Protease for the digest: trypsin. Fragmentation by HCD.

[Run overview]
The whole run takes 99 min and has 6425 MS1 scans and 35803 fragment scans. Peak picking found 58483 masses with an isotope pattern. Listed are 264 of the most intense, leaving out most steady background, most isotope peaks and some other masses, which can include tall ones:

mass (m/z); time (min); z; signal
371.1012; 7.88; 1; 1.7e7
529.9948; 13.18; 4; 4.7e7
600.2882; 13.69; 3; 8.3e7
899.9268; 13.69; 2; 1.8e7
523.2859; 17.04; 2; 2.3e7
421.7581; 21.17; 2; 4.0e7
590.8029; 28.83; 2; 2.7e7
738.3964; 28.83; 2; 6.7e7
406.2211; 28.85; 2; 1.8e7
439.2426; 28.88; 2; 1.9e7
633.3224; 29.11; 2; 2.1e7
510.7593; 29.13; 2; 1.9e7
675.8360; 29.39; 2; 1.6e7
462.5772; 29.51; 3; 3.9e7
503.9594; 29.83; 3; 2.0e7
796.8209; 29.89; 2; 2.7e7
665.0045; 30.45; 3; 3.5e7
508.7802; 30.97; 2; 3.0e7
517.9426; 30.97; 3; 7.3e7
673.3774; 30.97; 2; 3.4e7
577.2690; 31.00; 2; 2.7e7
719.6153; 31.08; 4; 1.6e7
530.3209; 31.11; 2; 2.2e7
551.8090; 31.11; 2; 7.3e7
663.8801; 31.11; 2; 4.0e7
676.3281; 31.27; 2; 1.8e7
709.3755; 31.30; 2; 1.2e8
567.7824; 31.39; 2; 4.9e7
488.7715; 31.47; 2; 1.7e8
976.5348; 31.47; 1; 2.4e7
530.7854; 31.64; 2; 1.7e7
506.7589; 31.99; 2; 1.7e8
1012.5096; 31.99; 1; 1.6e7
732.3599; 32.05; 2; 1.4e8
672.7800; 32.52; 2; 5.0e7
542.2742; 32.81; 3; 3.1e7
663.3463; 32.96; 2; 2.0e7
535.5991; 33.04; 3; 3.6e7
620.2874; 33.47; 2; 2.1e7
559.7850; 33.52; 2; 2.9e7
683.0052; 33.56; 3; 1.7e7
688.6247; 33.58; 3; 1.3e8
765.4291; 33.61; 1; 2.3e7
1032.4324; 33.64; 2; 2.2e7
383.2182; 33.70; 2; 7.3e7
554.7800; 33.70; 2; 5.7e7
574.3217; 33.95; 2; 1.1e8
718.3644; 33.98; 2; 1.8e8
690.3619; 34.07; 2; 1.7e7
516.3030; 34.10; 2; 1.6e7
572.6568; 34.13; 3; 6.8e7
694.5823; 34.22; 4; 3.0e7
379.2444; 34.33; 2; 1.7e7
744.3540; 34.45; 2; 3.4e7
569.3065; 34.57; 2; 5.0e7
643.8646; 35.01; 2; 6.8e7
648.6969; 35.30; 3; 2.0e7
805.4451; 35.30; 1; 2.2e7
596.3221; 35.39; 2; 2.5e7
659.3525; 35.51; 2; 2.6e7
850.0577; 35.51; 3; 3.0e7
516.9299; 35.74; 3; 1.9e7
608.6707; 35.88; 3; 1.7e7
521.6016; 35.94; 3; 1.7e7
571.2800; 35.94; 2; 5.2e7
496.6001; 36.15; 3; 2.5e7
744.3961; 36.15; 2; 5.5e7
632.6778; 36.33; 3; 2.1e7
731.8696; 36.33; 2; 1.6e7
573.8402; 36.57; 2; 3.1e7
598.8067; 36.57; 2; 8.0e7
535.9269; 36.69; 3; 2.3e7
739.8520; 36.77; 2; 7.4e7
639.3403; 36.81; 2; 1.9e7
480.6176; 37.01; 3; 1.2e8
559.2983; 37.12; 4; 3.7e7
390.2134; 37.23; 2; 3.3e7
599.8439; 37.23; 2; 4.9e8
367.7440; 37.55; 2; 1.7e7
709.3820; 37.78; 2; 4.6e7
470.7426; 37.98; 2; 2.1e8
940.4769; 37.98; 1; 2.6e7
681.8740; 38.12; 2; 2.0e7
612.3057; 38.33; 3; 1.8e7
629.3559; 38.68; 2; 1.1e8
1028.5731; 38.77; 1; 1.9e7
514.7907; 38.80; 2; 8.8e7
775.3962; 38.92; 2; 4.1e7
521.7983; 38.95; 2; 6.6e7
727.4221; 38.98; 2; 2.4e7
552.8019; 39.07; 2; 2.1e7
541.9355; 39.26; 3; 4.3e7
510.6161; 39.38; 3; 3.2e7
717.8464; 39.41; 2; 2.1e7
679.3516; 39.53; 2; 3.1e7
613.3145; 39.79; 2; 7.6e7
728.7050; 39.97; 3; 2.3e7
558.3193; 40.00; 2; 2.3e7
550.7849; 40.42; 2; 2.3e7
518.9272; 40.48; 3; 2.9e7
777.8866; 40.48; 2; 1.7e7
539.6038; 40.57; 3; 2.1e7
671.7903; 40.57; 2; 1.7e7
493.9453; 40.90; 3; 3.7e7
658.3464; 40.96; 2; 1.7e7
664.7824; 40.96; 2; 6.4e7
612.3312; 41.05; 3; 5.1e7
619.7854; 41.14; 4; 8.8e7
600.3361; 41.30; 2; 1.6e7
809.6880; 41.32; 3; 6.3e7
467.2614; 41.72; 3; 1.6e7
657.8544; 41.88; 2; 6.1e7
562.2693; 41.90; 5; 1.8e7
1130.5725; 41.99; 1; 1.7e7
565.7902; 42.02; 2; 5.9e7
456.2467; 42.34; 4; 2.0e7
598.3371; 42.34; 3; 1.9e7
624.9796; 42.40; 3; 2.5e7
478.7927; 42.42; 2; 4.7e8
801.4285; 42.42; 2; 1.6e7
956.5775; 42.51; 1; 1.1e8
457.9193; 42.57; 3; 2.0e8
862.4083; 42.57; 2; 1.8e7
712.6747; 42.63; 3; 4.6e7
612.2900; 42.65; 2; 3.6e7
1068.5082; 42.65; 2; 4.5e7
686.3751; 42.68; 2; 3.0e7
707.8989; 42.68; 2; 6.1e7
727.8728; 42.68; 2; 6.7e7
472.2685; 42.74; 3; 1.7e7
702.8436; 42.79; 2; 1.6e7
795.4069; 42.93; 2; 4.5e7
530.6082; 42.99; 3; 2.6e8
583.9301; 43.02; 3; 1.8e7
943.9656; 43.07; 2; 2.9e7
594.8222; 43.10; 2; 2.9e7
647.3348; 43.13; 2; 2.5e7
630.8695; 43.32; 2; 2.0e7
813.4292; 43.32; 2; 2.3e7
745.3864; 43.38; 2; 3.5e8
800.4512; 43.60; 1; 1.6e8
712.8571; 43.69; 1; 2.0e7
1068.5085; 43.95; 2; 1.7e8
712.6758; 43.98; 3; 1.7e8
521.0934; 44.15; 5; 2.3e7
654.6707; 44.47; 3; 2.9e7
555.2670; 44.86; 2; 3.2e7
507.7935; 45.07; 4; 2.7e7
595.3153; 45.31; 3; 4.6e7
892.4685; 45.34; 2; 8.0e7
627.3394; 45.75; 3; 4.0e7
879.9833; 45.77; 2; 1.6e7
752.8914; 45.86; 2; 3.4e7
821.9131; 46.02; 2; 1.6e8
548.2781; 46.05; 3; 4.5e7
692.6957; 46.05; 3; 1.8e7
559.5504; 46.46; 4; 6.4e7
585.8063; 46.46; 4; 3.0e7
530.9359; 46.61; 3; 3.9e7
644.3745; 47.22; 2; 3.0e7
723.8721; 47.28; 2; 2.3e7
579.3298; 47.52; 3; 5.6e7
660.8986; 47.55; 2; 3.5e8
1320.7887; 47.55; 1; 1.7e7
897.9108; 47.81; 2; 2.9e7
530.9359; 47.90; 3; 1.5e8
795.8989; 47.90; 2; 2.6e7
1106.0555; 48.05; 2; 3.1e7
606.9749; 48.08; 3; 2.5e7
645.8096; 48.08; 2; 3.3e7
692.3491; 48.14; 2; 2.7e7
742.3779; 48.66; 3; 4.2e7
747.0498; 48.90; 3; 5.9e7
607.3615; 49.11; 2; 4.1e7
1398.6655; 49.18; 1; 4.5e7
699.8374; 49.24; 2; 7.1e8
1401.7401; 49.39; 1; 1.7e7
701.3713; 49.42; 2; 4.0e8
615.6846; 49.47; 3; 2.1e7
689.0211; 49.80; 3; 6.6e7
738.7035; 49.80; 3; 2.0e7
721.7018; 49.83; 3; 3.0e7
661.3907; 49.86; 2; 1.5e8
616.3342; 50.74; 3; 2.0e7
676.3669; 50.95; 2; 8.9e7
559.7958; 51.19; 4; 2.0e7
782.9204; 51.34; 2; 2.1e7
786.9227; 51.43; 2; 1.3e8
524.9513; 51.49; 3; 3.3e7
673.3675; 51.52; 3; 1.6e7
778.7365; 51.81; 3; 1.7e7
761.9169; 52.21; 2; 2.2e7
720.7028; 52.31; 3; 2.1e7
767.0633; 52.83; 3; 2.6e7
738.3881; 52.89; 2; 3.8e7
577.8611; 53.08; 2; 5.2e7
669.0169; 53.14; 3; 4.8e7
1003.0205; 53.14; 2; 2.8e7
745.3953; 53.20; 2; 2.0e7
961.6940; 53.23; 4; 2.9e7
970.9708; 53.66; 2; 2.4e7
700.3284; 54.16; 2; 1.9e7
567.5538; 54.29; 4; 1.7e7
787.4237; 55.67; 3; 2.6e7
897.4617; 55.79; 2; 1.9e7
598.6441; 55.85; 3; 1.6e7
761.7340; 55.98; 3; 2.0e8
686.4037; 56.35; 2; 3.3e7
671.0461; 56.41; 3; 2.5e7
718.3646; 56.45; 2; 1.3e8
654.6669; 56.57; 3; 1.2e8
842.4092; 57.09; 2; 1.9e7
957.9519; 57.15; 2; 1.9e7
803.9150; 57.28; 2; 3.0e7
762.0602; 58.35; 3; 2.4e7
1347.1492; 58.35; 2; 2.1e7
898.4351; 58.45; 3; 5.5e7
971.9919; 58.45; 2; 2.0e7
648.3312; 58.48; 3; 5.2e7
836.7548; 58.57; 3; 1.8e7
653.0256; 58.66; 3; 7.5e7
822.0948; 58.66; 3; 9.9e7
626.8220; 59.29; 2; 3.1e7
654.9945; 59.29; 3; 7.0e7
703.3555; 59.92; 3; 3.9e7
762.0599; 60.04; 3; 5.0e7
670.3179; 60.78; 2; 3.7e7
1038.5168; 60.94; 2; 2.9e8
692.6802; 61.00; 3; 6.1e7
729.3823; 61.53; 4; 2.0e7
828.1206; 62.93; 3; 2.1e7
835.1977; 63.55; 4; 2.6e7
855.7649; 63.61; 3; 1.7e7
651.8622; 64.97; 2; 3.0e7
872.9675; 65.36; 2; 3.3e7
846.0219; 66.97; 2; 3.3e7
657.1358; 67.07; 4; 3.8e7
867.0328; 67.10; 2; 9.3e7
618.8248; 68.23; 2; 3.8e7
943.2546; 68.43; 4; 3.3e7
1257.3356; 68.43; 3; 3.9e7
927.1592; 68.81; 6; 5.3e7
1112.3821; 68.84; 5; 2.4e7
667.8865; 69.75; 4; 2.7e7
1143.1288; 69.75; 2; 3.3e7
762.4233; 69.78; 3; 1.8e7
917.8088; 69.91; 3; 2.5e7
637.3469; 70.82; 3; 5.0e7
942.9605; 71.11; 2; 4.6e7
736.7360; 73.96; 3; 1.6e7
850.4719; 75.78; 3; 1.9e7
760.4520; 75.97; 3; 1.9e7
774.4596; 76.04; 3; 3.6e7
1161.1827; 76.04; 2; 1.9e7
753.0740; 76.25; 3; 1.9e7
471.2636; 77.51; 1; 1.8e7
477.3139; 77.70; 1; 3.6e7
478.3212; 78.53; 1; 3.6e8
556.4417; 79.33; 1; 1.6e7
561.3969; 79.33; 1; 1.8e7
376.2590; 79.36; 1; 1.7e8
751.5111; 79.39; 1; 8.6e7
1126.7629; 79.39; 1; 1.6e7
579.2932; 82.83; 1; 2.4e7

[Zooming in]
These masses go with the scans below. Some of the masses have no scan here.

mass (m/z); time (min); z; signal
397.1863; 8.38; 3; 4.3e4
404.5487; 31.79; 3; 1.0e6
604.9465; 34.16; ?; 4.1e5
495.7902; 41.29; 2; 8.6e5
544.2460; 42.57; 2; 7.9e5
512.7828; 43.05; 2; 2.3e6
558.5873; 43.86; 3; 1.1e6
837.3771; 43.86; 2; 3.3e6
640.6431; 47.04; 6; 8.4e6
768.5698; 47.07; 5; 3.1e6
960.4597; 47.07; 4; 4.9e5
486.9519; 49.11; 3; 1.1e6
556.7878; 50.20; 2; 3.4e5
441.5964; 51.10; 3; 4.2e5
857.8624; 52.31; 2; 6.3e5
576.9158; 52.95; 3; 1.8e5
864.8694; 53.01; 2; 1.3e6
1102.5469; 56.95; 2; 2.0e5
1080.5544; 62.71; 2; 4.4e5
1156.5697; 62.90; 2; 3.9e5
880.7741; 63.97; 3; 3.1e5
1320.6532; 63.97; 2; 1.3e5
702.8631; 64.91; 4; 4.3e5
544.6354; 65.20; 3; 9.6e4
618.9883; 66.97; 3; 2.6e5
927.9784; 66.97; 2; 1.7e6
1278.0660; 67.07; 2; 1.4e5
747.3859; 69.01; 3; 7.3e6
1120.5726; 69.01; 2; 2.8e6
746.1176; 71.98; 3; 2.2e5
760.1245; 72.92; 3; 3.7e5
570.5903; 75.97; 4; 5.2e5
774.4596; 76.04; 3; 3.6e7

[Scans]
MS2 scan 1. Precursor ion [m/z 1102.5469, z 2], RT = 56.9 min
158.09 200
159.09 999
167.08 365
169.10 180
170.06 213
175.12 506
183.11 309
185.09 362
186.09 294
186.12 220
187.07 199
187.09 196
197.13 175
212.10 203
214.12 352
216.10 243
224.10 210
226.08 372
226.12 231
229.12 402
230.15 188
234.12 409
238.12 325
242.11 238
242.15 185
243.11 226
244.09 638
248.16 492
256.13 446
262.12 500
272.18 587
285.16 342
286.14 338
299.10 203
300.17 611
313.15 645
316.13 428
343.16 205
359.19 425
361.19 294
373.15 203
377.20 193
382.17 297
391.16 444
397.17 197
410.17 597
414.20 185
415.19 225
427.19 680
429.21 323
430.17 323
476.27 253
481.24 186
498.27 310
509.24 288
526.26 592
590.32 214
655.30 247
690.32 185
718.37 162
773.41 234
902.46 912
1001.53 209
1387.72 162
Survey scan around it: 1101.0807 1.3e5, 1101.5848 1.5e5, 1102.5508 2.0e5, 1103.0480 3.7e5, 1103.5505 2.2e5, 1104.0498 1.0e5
Identified fragments:
248.16,y2 +TK
377.20,y3 +E
476.27,y4 +V
590.32,y5 +N
718.37,y7 +GA
902.46,y9 +PS
1001.53,y10 +V
300.17,b2 +IW
429.21,b3 +E
690.32,b5 +NF
230.15,y2-H2O
359.19,y3-H2O
272.18,a2
216.10,int. SGA
224.10,int. PSG-H2O
242.11,int. PSG
243.11,int. GAN
285.16,int. ANV
313.15,int. PSGA
343.16,int. NVE
361.19,int. NFV
373.15,int. ENF-H2O
391.16,int. ENF
415.19,int. VEGE
427.19,int. PSGAN
430.17,int. WEN
526.26,int. PSGANV
159.09,imm. W
Top hit: IWENFVEGEVVPSGANVETK
Reliability: almost certain, 99%

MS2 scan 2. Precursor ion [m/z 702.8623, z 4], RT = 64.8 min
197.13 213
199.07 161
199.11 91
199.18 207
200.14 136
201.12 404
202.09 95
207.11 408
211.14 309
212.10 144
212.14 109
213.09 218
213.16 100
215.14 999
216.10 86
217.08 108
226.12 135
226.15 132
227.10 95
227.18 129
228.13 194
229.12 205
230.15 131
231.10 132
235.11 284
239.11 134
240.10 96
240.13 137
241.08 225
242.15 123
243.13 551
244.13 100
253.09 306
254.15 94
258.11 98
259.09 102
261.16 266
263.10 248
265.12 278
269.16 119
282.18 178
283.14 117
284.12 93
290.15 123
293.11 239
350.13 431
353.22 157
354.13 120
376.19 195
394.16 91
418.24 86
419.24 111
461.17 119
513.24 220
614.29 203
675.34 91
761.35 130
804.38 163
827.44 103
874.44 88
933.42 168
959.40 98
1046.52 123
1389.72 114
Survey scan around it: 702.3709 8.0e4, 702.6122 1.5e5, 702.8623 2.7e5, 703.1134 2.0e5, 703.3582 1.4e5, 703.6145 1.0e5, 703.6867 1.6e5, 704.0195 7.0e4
Identified fragments:
261.16,y2 +NK
513.24,y4 +HD
614.29,y5 +T
761.35,y6 +F
874.44,y7 +L
1389.72,y12
243.13,b2 +LE
244.13,y2-NH3
215.14,a2
282.18,int. PLA
350.13,int. SFD
353.22,int. PLAA
376.19,int. FDL
Top hit: LEESFDLINAGTKPLAAYLFTHDNK via the M+1 peak
Reliability: highly likely, 90%

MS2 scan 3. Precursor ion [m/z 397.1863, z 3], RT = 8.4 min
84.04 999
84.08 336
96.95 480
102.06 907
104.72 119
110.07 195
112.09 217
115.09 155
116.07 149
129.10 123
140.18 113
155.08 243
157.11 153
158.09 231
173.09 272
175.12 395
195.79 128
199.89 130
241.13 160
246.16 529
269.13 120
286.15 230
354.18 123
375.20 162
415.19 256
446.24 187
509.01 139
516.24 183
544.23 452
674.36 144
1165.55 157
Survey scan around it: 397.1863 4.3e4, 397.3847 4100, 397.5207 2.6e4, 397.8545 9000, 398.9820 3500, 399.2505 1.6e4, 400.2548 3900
Identified fragments:
175.12,y1 +R
246.16,y2 +A
375.20,y3 +E
446.24,y4 +A
286.15,b2 +RE
415.19,b3 +E
544.23,b4 +E
157.11,y1-H2O
158.09,y1-NH3
269.13,b2-NH3
516.24,a4
84.04,imm. E-H2O
102.06,imm. E
112.09,imm. R-NH3
Top hit: REEEAEAEAR
Reliability: almost certain, 99%

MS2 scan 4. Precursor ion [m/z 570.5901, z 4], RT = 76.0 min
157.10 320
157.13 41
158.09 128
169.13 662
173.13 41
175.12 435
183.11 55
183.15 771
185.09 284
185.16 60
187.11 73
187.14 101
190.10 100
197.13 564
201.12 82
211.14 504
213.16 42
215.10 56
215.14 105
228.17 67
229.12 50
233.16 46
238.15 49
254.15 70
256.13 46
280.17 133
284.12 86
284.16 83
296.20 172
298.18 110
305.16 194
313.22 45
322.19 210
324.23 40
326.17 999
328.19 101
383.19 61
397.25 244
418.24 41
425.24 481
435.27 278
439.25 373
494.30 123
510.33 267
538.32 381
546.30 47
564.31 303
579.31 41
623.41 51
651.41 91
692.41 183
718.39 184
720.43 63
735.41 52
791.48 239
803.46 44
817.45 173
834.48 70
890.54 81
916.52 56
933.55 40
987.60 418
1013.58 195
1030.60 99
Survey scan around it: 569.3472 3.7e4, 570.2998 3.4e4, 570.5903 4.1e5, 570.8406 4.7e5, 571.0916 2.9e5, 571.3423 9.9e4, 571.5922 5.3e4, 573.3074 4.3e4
Identified fragments:
175.12,y1 +R
322.19,y2 +F
435.27,y3 +I
564.31,y4 +E
735.41,y5 +K[+43.0058]
834.48,y6 +V
933.55,y7 +V
1030.60,y8 +P
211.14,b2 +LP
324.23,b3 +L
439.25,b4 +D
538.32,b5 +V
651.41,b6 +I
158.09,y1-NH3
305.16,y2-NH3
418.24,y3-NH3
546.30,y4-H2O
718.39,y5-NH3
817.45,y6-NH3
916.52,y7-NH3
1013.58,y8-NH3
720.43,b7-H2O
183.15,a2
510.33,a5
623.41,a6
157.10,int. SP-CO
169.13,int. PV-CO
173.13,int. IS-CO
183.11,int. IS-H2O
185.09,int. SP
185.16,int. VI-CO
187.11,int. DV-CO
187.14,int. TL-CO
197.13,int. PV
201.12,int. IS
213.16,int. VI
215.10,int. DV
215.14,int. TL
229.12,int. LD
280.17,int. LSP-H2O
296.20,int. PVV
298.18,int. LSP
326.17,int. PLD
328.19,int. LDV
425.24,int. PLDV
Top hit: LPLDVISTLSPLPVVK[+43.0058]EIFR
Reliability: about even, 40%
Runners-up: LPLDVISTISPLPVVK[+43.0058]EIFR (about even, 40%)
Mass alone cannot separate the I and L versions.

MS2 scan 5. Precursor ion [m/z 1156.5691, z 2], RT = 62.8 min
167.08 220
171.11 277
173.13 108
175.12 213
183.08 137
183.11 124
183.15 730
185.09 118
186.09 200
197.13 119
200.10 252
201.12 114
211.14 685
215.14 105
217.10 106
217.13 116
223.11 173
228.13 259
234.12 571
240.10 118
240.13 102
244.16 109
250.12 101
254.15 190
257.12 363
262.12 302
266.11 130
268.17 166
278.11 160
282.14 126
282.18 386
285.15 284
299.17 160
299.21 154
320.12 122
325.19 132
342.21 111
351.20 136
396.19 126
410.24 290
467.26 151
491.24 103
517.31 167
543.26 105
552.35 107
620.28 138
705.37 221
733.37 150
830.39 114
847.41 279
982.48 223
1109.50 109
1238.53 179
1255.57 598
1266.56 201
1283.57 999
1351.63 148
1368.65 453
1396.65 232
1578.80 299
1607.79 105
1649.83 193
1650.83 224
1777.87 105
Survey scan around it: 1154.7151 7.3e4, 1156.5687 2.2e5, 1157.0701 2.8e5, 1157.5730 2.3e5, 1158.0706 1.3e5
Identified fragments:
223.11,y2 +FG
620.28,b5
733.37,b6 +I
847.41,b7 +N
1283.57,b11
1396.65,b12 +L
320.12,y3-NH3
830.39,b7-NH3
1266.56,b11-NH3
705.37,a6
1255.57,a11
1368.65,a12
Top hit: RSTC[+71.0371]TINYGSELPLAQGINFG
Reliability: less likely, 35%

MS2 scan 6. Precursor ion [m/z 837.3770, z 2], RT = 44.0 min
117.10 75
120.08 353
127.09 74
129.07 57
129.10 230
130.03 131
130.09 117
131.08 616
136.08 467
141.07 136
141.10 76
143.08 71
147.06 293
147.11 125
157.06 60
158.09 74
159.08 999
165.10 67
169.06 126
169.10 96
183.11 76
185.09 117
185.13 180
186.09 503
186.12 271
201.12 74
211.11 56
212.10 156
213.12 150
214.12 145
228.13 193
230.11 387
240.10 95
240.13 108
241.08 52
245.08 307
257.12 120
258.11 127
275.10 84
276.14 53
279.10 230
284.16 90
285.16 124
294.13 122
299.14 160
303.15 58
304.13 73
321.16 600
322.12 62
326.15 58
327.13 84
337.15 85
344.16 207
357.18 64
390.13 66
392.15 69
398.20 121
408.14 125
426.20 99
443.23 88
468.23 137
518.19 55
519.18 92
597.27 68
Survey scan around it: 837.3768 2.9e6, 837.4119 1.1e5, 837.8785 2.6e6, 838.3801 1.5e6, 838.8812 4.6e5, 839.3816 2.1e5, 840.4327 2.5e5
Identified fragments:
147.11,y1 +K
321.16,y2 +C[+71.0371]
468.23,y3 +F
597.27,y4 +E
159.08,b2 +SA
230.11,b3 +A
344.16,b4 +N
443.23,b5 +V
129.10,y1-H2O
130.09,y1-NH3
303.15,y2-H2O
304.13,y2-NH3
141.07,b2-H2O
212.10,b3-H2O
326.15,b4-H2O
327.13,b4-NH3
426.20,b5-NH3
131.08,a2
143.08,int. AA
158.09,int. AN-CO
186.09,int. AN
186.12,int. NV-CO
214.12,int. NV
228.13,int. VQ
240.10,int. QE-H2O
245.08,int. DE
257.12,int. AAN
258.11,int. QE
279.10,int. YD
285.16,int. ANV
294.13,int. FC[+71.0371]-CO
322.12,int. FC[+71.0371]
357.18,int. VQE
390.13,int. EYD-H2O
392.15,int. DEF
408.14,int. EYD
120.08,imm. F
136.08,imm. Y
Top hit: SAANVVQEYDEFC[+71.0371]K
Reliability: highly likely, 90%

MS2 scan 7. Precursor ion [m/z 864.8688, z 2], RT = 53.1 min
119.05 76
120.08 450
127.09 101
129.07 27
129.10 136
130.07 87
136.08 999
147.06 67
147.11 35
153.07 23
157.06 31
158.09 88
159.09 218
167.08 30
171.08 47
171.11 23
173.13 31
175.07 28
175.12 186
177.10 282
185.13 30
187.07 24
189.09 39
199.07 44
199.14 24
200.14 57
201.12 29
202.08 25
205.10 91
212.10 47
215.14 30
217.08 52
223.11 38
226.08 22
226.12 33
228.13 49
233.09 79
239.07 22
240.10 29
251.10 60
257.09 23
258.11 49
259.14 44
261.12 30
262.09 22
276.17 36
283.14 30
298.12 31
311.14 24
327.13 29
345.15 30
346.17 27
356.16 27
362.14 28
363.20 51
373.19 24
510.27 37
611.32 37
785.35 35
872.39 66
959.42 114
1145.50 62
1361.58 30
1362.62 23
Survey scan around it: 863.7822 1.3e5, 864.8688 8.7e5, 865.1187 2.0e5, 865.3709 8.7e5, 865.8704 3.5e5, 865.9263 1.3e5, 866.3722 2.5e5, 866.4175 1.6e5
Identified fragments:
175.12,y1 +R
276.17,y2 +T
363.20,y3 +S
510.27,y4 +F
611.32,y5 +T
785.35,y6 +C[+71.0371]
872.39,y7 +S
959.42,y8 +S
1145.50,y9 +W
1361.58,y11 +SE
205.10,b2 +GF
158.09,y1-NH3
259.14,y2-NH3
346.17,y3-NH3
177.10,a2
157.06,int. SS-H2O
171.08,int. ST-H2O
175.07,int. SS
189.09,int. ST
199.07,int. SE-H2O
217.08,int. SE
223.11,int. YS-CO
233.09,int. YS-H2O
251.10,int. YS
262.09,int. SC[+71.0371]
283.14,int. FY-CO
311.14,int. FY
120.08,imm. F
136.08,imm. Y
159.09,imm. W
Top hit: GFYSEWSSC[+71.0371]TFSTR
Reliability: highly likely, 90%

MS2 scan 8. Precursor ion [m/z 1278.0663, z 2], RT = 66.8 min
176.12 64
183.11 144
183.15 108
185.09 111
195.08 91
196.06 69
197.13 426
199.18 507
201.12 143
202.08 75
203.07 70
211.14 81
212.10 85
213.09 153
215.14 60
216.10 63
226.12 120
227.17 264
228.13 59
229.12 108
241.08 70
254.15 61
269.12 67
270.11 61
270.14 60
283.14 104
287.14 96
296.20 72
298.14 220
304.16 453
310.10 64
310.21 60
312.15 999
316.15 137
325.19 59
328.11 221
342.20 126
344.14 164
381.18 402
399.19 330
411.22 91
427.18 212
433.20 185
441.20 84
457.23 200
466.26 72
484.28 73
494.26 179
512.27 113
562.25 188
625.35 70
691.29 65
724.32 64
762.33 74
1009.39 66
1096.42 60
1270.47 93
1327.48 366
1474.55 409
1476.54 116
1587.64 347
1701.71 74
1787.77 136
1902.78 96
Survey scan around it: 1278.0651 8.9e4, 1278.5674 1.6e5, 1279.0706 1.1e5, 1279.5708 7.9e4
Identified fragments:
304.16,y2 +ER
433.20,y3 +E
562.25,y4 +E
691.29,y5 +E
762.33,y6 +A
1009.39,y8 +SC[+57.0215]
1096.42,y9 +S
1270.47,y10 +C[+71.0371]
1327.48,y11 +G
1474.55,y12 +F
1587.64,y13 +I
1787.77,y15 +SI
1902.78,y16 +D
227.17,b2 +LL
342.20,b3 +D
457.23,b4 +D
287.14,y2-NH3
199.18,a2
298.14,int. DSI-H2O
312.15,int. DPV
316.15,int. DSI
328.11,int. DDP
344.14,int. LDD
399.19,int. PVDS
427.18,int. DDPV
441.20,int. LDDP
512.27,int. PVDSI
625.35,int. PVDSII
Top hit: LLDDPVDSIIFGC[+71.0371]SSC[+57.0215]AEEEER
Reliability: highly likely, 90%

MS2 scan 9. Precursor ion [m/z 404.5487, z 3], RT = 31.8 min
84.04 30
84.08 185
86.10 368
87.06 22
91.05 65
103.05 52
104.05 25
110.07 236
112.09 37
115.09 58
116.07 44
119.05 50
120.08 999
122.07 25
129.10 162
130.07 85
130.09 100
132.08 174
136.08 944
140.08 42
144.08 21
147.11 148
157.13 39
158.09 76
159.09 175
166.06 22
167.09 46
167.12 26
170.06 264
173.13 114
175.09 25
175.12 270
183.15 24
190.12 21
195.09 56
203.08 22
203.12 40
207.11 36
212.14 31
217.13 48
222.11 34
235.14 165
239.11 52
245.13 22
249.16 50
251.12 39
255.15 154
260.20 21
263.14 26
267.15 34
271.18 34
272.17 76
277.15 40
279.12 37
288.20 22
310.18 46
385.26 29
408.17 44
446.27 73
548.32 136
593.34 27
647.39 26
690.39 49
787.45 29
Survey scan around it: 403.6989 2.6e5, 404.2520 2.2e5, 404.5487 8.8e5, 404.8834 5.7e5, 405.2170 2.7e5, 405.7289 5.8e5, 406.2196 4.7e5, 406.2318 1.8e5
Identified fragments:
175.12,y1 +R
288.20,y2 +I
446.27,y4 +SA
593.34,y5 +F
690.39,y6 +P
787.45,y7 +P
158.09,y1-NH3
271.18,y2-NH3
86.10,imm. L/I
110.07,imm. H
112.09,imm. R-NH3
120.08,imm. F
159.09,imm. W
Top hit: WTHPPFSAIR
Reliability: almost certain, 99%

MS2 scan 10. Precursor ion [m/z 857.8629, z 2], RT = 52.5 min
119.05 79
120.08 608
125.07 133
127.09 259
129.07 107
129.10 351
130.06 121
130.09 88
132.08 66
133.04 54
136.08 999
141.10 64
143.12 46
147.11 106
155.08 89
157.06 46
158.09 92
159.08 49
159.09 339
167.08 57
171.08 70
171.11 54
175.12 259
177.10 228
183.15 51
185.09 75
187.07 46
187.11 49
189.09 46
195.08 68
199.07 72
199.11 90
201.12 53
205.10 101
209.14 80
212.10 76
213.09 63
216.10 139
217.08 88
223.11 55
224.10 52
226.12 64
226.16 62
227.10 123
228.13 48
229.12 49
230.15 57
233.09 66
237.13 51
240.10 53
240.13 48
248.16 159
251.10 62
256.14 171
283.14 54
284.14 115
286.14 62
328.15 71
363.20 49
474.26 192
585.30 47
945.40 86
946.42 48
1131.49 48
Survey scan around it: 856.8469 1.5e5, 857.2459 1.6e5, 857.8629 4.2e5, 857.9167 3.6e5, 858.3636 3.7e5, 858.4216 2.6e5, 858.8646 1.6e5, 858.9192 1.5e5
Against scan 7, the neutral mass is about 14.01 Da lighter. Shared peaks include that scan's b2, y1 and y3. Shifted by that mass: scan 7's y8 to 945.40, y9 to 1131.49.
Identified fragments:
175.12,y1 +R
363.20,y3 +ST
945.40,y8
1131.49,y9 +W
205.10,b2 +GF
158.09,y1-NH3
177.10,a2
120.08,imm. F
133.04,imm. C(cam)
136.08,imm. Y
159.09,imm. W
Top hit: GFYSEWSSC[+57.0215]TFSTR
Reliability: highly likely, 90%

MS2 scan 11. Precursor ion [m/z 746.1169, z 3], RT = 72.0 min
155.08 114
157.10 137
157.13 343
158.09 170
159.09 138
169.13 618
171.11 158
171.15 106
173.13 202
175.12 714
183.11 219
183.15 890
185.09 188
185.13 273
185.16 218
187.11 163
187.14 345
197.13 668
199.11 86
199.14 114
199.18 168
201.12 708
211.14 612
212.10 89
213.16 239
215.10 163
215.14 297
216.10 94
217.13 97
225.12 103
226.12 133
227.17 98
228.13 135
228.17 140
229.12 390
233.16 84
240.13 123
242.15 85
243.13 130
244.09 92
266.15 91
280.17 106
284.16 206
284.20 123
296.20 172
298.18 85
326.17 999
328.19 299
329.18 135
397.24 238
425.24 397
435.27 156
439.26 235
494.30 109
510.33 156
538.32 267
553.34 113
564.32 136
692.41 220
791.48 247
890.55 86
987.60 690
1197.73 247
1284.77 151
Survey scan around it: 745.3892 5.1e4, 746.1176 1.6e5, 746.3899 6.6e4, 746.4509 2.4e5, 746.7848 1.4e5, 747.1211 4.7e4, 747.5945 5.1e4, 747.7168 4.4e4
Identified fragments:
175.12,y1 +R
435.27,y3 +IF
564.32,y4 +E
692.41,y5 +K
791.48,y6 +V
890.55,y7 +V
987.60,y8 +P
494.30,y8++
1197.73,y10 +PL
1284.77,y11 +S
211.14,b2 +LP
439.26,b4 +LD
538.32,b5 +V
158.09,y1-NH3
183.15,a2
510.33,a5
280.17,int. LSP-H2O
296.20,int. PVV
298.18,int. LSP
326.17,int. PLD
328.19,int. LDV
425.24,int. PLDV
553.34,int. PVVKE
Top hit: LPLDVISTLSPLPVVKEIFR
Reliability: about even, 50%
Runners-up: LPLDVISTISPLPVVKEIFR (about even, 50%)
Mass alone cannot separate the I and L versions.

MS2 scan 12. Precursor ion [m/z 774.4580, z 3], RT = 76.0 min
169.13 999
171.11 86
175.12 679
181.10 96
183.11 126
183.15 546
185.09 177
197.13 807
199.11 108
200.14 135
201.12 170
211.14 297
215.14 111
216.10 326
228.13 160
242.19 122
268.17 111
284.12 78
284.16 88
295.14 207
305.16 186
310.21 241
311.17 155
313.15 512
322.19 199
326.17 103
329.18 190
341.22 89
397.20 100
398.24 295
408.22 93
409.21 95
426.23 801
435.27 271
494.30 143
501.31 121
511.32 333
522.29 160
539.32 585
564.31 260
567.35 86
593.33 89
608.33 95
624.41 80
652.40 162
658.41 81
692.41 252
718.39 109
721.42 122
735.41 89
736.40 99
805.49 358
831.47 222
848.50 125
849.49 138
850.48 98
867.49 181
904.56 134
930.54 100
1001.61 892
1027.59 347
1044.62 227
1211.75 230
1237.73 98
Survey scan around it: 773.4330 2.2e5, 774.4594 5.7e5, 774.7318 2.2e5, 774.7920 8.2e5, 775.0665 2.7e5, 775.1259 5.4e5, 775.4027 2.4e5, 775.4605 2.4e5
Identified fragments: no assignments
Top hit: no reliable match

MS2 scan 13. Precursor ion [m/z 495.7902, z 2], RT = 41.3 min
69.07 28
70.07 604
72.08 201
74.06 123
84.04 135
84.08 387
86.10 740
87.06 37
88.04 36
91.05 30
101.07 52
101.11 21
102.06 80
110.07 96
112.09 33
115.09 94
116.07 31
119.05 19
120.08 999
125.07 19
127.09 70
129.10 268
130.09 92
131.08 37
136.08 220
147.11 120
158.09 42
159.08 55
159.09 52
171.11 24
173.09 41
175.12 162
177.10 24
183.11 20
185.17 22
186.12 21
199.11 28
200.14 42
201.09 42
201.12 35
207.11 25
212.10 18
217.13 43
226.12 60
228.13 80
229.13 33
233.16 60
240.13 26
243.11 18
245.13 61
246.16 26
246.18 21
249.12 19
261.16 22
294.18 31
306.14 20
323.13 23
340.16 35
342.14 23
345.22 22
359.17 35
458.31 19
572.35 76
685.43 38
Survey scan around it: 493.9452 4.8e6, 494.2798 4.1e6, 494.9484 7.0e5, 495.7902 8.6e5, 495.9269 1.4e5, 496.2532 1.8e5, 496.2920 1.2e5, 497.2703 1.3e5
Identified fragments:
175.12,y1 +R
246.16,y2 +A
345.22,y3 +V
458.31,y4 +L
572.35,y5 +N
685.43,y6 +I
159.08,b2 +TG
306.14,b3 +F
158.09,y1-NH3
229.13,y2-NH3
74.06,a1
131.08,a2
171.11,int. VA
200.14,int. IN-CO
228.13,int. IN
233.16,int. FI-CO
261.16,int. FI
72.08,imm. V
86.10,imm. L/I
87.06,imm. N
112.09,imm. R-NH3
120.08,imm. F
Top hit: TGFINLVAR
Reliability: almost certain, 99%

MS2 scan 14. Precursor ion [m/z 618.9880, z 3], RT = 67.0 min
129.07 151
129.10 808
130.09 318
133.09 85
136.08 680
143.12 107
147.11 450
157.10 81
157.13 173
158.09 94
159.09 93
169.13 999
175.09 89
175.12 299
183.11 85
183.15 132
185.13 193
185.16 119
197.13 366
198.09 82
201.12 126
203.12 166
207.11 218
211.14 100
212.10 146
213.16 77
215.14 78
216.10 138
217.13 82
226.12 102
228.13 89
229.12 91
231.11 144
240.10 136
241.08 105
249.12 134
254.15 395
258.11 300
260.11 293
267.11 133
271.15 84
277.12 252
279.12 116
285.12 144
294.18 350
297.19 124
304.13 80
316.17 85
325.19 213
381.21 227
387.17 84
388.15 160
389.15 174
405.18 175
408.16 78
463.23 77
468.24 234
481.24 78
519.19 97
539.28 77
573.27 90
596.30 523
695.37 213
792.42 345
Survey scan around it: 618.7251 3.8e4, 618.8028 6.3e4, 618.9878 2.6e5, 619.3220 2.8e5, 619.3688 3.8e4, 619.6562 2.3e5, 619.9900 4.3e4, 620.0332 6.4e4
Identified fragments:
147.11,y1 +K
294.18,y2 +F
381.21,y3 +S
468.24,y4 +S
539.28,y5 +A
596.30,y6 +G
695.37,y7 +V
792.42,y8 +P
185.13,b2 +LA
316.17,b3 +M
573.27,b5 +QE
129.10,y1-H2O
130.09,y1-NH3
157.13,a2
198.09,int. GAS-H2O
216.10,int. GAS
228.13,int. VGA
254.15,int. PVG
325.19,int. PVGA
387.17,int. QEF-H2O
389.15,int. MQE
405.18,int. QEF
408.16,int. EFM
Top hit: LAMQEFMVLPVGASSFK
Reliability: almost certain, 99%

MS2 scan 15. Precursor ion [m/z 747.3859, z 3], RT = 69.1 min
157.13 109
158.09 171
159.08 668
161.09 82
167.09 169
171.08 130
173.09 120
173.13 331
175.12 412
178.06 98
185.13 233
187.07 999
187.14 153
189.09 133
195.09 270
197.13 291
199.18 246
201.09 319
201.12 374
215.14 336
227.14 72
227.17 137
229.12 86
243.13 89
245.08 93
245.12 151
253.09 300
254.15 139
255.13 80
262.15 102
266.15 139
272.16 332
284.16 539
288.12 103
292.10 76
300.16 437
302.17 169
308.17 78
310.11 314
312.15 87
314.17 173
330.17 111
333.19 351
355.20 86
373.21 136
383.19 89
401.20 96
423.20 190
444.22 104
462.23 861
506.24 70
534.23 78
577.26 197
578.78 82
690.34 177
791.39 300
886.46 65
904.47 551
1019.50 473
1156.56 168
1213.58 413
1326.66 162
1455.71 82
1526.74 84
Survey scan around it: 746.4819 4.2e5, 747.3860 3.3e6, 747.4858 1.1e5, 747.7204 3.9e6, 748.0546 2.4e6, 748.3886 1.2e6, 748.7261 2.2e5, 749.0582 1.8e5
Identified fragments:
175.12,y1 +R
262.15,y2 +S
333.19,y3 +A
462.23,y4 +E
577.26,y5 +D
690.34,y6 +L
791.39,y7 +T
904.47,y8 +L
1019.50,y9 +D
1156.56,y10 +H
578.78,y10++
1213.58,y11 +G
1326.66,y12 +L
1455.71,y13 +E
1526.74,y14 +A
187.07,b2 +GE
300.16,b3 +I
158.09,y1-NH3
245.12,y2-NH3
444.22,y4-H2O
886.46,y8-H2O
159.08,a2
272.16,a3
157.13,int. LA-CO
161.09,int. TS-CO
167.09,int. GH-CO
171.08,int. TS-H2O
173.09,int. AE-CO
173.13,int. SL-CO
185.13,int. LA
187.14,int. LT-CO
189.09,int. TS
195.09,int. GH
197.13,int. LT-H2O
199.18,int. IL-CO
201.09,int. AE
201.12,int. SL
215.14,int. LT
227.17,int. IL
229.12,int. DL
243.13,int. EI
245.08,int. DE
253.09,int. HD
284.16,int. LTS-H2O
288.12,int. EAS
302.17,int. LTS
308.17,int. LGH
310.11,int. GHD
312.15,int. DLT-H2O
314.17,int. LAE
330.17,int. DLT
373.21,int. TSLA
401.20,int. SLAE
423.20,int. LGHD
Top hit: GEILTSLAELGHDLTLDEASR
Reliability: almost certain, 98%

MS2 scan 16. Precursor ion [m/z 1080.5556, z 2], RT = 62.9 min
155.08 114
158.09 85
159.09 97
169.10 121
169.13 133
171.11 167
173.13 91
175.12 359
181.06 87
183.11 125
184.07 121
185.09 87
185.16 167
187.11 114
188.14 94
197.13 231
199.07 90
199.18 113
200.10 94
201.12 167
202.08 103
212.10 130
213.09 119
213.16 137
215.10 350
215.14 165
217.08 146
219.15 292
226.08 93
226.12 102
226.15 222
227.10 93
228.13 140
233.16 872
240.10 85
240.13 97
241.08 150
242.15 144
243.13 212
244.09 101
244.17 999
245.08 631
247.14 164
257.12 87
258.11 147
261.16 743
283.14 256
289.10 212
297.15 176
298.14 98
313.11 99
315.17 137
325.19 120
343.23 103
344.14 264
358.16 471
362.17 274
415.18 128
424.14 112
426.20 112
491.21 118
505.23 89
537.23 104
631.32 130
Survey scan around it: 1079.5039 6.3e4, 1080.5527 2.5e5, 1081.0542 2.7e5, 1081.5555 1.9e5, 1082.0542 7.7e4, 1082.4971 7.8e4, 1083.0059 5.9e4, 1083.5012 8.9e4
Identified fragments:
244.17,y2 +PK
343.23,y3 +V
631.32,y5 +NC[+71.0371]
261.16,b2 +IF
226.15,y2-H2O
233.16,a2
242.15,int. LGA
257.12,int. GAQ
297.15,int. NSL-H2O
315.17,int. NSL
344.14,int. VDE
358.16,int. DEL
362.17,int. FVD
415.18,int. DELG
491.21,int. FVDE
Top hit: IFVDELGAQENSLINC[+71.0371]VPK
Reliability: less likely, 25%

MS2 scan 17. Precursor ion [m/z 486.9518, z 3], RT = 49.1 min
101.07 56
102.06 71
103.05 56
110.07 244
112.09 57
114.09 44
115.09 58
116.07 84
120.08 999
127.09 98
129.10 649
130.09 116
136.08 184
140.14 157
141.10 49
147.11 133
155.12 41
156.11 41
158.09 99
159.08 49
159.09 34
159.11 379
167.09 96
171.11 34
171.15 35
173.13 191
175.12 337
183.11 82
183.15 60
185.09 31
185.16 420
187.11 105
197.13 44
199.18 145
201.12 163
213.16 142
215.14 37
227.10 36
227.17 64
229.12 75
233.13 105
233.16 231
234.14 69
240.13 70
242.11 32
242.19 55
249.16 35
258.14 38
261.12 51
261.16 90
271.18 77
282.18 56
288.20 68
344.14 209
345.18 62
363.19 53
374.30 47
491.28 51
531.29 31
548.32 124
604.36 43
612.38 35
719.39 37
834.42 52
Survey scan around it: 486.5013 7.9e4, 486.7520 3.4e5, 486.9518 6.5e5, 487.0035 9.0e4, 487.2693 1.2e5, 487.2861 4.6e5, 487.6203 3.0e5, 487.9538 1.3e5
Identified fragments:
147.11,y1 +K
234.14,y2 +S
363.19,y3 +E
491.28,y4 +K
604.36,y5 +L
719.39,y6 +D
834.42,y7 +D
213.16,b2 +VL
129.10,y1-H2O
130.09,y1-NH3
345.18,y3-H2O
185.16,a2
102.06,imm. E
Top hit: VLLSVLDDLKESK
Reliability: almost certain, 99%

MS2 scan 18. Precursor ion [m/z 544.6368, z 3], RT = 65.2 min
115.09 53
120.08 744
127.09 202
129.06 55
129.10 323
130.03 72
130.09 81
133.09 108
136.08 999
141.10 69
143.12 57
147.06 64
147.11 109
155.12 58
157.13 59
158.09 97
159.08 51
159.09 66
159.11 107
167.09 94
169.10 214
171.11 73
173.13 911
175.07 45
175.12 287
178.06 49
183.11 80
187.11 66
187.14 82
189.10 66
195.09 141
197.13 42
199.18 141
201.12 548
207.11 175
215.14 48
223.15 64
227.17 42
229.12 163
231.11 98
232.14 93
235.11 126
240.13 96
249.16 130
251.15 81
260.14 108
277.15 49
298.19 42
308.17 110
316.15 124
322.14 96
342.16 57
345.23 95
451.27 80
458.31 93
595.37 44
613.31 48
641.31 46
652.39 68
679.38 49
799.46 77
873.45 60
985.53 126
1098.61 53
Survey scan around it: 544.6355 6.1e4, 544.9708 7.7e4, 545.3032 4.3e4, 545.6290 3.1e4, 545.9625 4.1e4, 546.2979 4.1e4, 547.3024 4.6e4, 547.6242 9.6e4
Identified fragments:
175.12,y1 +R
232.14,y2 +G
345.23,y3 +L
458.31,y4 +L
595.37,y5 +H
298.19,y5++
652.39,y6 +G
799.46,y7 +F
985.53,y9 +GE
1098.61,y10 +L
187.11,b2 +VS
158.09,y1-NH3
679.38,y12-NH3++
169.10,b2-H2O
240.13,b3-H2O
159.11,a2
308.17,int. GHL
322.14,int. SAY
342.16,int. FGH
120.08,imm. F
136.08,imm. Y
Top hit: VSAYLLGEFGHLLGR
Reliability: almost certain, 99%

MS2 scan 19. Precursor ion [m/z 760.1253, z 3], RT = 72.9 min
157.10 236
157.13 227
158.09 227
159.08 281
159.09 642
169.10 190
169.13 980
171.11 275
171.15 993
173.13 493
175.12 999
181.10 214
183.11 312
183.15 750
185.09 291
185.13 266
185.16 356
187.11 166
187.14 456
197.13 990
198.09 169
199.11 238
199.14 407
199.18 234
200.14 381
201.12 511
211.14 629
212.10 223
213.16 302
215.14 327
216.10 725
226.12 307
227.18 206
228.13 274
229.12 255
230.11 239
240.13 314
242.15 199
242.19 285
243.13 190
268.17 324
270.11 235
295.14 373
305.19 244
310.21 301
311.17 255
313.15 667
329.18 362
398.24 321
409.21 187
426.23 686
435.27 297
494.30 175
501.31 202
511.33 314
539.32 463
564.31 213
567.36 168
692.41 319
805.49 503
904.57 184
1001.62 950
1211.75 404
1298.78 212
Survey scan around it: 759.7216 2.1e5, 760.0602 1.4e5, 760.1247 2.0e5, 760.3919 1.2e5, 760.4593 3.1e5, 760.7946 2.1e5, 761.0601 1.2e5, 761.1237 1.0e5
Identified fragments:
175.12,y1 +R
435.27,y3 +IF
564.31,y4 +E
692.41,y5 +K
805.49,y6 +L
904.57,y7 +V
1001.62,y8 +P
501.31,y8++
1211.75,y10 +PL
1298.78,y11 +S
211.14,b2 +LP
426.23,b4 +TN
539.32,b5 +I
158.09,y1-NH3
409.21,b4-NH3
183.15,a2
398.24,a4
511.33,a5
295.14,int. PTN-H2O
310.21,int. LPV
311.17,int. TNI-H2O
313.15,int. PTN
329.18,int. TNI
Top hit: LPTNILSQISPLPVLKEIFR
Reliability: almost certain, 99%

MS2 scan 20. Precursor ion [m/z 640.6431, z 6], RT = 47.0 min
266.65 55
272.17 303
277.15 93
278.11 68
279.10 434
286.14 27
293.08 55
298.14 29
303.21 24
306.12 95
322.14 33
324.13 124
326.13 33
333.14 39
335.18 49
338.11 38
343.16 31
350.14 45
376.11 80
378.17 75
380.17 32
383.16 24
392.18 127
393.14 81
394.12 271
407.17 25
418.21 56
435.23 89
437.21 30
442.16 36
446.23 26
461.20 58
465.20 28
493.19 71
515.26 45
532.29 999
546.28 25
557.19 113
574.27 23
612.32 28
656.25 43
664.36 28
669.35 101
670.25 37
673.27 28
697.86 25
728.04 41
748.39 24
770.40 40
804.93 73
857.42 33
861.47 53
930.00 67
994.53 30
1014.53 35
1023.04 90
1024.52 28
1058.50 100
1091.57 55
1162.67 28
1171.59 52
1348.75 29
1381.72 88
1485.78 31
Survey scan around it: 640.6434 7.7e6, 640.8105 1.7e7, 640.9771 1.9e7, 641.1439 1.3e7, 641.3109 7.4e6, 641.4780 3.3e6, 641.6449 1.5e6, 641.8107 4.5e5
Identified fragments:
272.17,y2 +PR
435.23,y3 +Y
532.29,y4 +P
266.65,y4++
669.35,y5 +H
335.18,y5++
770.40,y6 +T
857.42,y7 +S
1058.50,y10 +GGS
1171.59,y11 +L
1381.72,y13 +PI
804.93,y15++ +AR
861.47,y16++ +L
930.00,y17++ +H
994.53,y18++ +E
1023.04,y19++ +G
1091.57,y20++ +H
728.04,y20+++
277.15,b2 +IY
392.18,b3 +D
418.21,y3-NH3
515.26,y4-NH3
1014.53,y19-NH3++
278.11,int. YN
279.10,int. YD
286.14,int. DLG
306.12,int. HGE-H2O
324.13,int. HGE
333.14,int. GSST
343.16,int. NDL
378.17,int. YDV
393.14,int. YND
394.12,int. DYD
407.17,int. PDHG
437.21,int. GEHL
442.16,int. YDY
493.19,int. DYDV
557.19,int. YDYD
673.27,int. PDHGEH
Top hit: IYDYDVYNDLGNPDHGEHLARPILGGSSTHPYPR
Reliability: almost certain, 99%

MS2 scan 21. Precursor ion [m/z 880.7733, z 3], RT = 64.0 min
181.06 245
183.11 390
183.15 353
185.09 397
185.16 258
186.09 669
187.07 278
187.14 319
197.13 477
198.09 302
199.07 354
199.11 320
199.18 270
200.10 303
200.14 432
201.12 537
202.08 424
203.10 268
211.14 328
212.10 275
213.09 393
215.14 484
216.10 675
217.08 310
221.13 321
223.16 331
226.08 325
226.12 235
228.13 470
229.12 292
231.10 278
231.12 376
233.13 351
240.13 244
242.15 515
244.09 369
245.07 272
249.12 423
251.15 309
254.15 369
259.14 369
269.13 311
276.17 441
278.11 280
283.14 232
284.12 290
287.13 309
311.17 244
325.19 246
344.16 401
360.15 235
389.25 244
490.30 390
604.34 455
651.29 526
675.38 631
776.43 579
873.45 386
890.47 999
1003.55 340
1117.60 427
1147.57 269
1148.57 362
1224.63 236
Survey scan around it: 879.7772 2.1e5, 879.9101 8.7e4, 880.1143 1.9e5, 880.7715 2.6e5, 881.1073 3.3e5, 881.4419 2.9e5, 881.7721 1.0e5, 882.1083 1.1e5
Identified fragments:
276.17,y2 +TR
389.25,y3 +L
490.30,y4 +T
604.34,y5 +N
675.38,y6 +A
776.43,y7 +T
890.47,y8 +N
1003.55,y9 +L
1117.60,y10 +N
186.09,b2 +AN
259.14,y2-NH3
873.45,y8-NH3
200.10,int. AAG
242.15,int. GLA
269.13,int. NTA-H2O
287.13,int. NTA
Top hit: ANNSNYGLAAGIFTENLNTANTLTR
Reliability: highly likely, 90%

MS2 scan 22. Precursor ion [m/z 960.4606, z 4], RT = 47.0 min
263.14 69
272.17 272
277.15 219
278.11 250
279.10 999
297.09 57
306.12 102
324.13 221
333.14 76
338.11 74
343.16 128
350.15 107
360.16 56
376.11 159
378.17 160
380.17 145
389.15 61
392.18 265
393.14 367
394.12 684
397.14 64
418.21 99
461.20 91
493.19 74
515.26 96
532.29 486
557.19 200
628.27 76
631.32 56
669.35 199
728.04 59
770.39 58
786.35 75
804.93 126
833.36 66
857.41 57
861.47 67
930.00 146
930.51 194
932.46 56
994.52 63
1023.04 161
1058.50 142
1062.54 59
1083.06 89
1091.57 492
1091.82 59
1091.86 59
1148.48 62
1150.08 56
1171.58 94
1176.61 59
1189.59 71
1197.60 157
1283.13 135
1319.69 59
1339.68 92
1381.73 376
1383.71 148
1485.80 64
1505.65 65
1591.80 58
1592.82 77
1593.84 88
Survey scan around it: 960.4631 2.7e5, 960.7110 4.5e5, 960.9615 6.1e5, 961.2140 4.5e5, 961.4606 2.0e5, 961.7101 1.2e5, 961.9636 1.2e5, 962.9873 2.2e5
Same neutral mass as scan 20, at another charge and at about the same time. The peaks in common include that scan's y13, y15++, y16++, y17++, y18++, y19++, y20++ and y20+++.
Identified fragments:
272.17,y2 +PR
532.29,y4 +PY
669.35,y5 +H
770.39,y6 +T
1058.50,y10
1171.58,y11 +L
1381.73,y13 +PI
804.93,y15++ +AR
861.47,y16++ +L
930.00,y17++ +H
994.52,y18++ +E
1023.04,y19++ +G
1091.57,y20++ +H
728.04,y20+++
1197.60,y22++ +PD
1283.13,y24++ +GN
1339.68,y25++ +L
277.15,b2 +IY
392.18,b3 +D
418.21,y3-NH3
515.26,y4-NH3
1083.06,y20-NH3++
263.14,int. VY
278.11,int. YN
279.10,int. YD
306.12,int. HGE-H2O
324.13,int. HGE
333.14,int. GSST
343.16,int. NDL
350.15,int. PDH
378.17,int. YDV
393.14,int. YND
394.12,int. DYD
493.19,int. DYDV
557.19,int. YDYD
930.51,y17++ 13C
Top hit: IYDYDVYNDLGNPDHGEHLARPILGGSSTHPYPR
Reliability: almost certain, 99%

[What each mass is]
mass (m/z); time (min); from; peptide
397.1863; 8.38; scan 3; REEEAEAEAR
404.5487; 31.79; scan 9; WTHPPFSAIR
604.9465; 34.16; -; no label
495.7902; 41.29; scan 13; TGFINLVAR
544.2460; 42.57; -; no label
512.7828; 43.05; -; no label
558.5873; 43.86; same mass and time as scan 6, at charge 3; SAANVVQEYDEFC[+71.0371]K
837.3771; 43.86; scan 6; SAANVVQEYDEFC[+71.0371]K
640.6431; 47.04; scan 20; IYDYDVYNDLGNPDHGEHLARPILGGSSTHPYPR
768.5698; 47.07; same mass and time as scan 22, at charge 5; IYDYDVYNDLGNPDHGEHLARPILGGSSTHPYPR
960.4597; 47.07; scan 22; IYDYDVYNDLGNPDHGEHLARPILGGSSTHPYPR
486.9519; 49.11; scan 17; VLLSVLDDLKESK
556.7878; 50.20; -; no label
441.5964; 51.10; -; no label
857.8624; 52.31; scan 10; GFYSEWSSC[+57.0215]TFSTR
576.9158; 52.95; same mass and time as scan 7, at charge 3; GFYSEWSSC[+71.0371]TFSTR
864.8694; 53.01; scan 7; GFYSEWSSC[+71.0371]TFSTR
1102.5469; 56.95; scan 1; IWENFVEGEVVPSGANVETK
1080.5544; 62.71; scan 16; IFVDELGAQENSLINC[+71.0371]VPK (only a guess)
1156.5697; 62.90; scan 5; RSTC[+71.0371]TINYGSELPLAQGINFG (only a guess)
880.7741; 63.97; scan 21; ANNSNYGLAAGIFTENLNTANTLTR
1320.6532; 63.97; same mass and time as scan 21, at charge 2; ANNSNYGLAAGIFTENLNTANTLTR
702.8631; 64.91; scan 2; LEESFDLINAGTKPLAAYLFTHDNK via the M+1 peak
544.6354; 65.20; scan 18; VSAYLLGEFGHLLGR
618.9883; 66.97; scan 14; LAMQEFMVLPVGASSFK
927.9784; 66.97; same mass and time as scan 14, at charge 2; LAMQEFMVLPVGASSFK
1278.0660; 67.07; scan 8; LLDDPVDSIIFGC[+71.0371]SSC[+57.0215]AEEEER
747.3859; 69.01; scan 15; GEILTSLAELGHDLTLDEASR
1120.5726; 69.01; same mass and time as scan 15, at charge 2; GEILTSLAELGHDLTLDEASR
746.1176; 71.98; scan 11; LPLDVISTLSPLPVVKEIFR (I or L uncertain)
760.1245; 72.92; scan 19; LPTNILSQISPLPVLKEIFR
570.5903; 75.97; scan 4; LPLDVISTLSPLPVVK[+43.0058]EIFR (only a guess)
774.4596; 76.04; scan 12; no label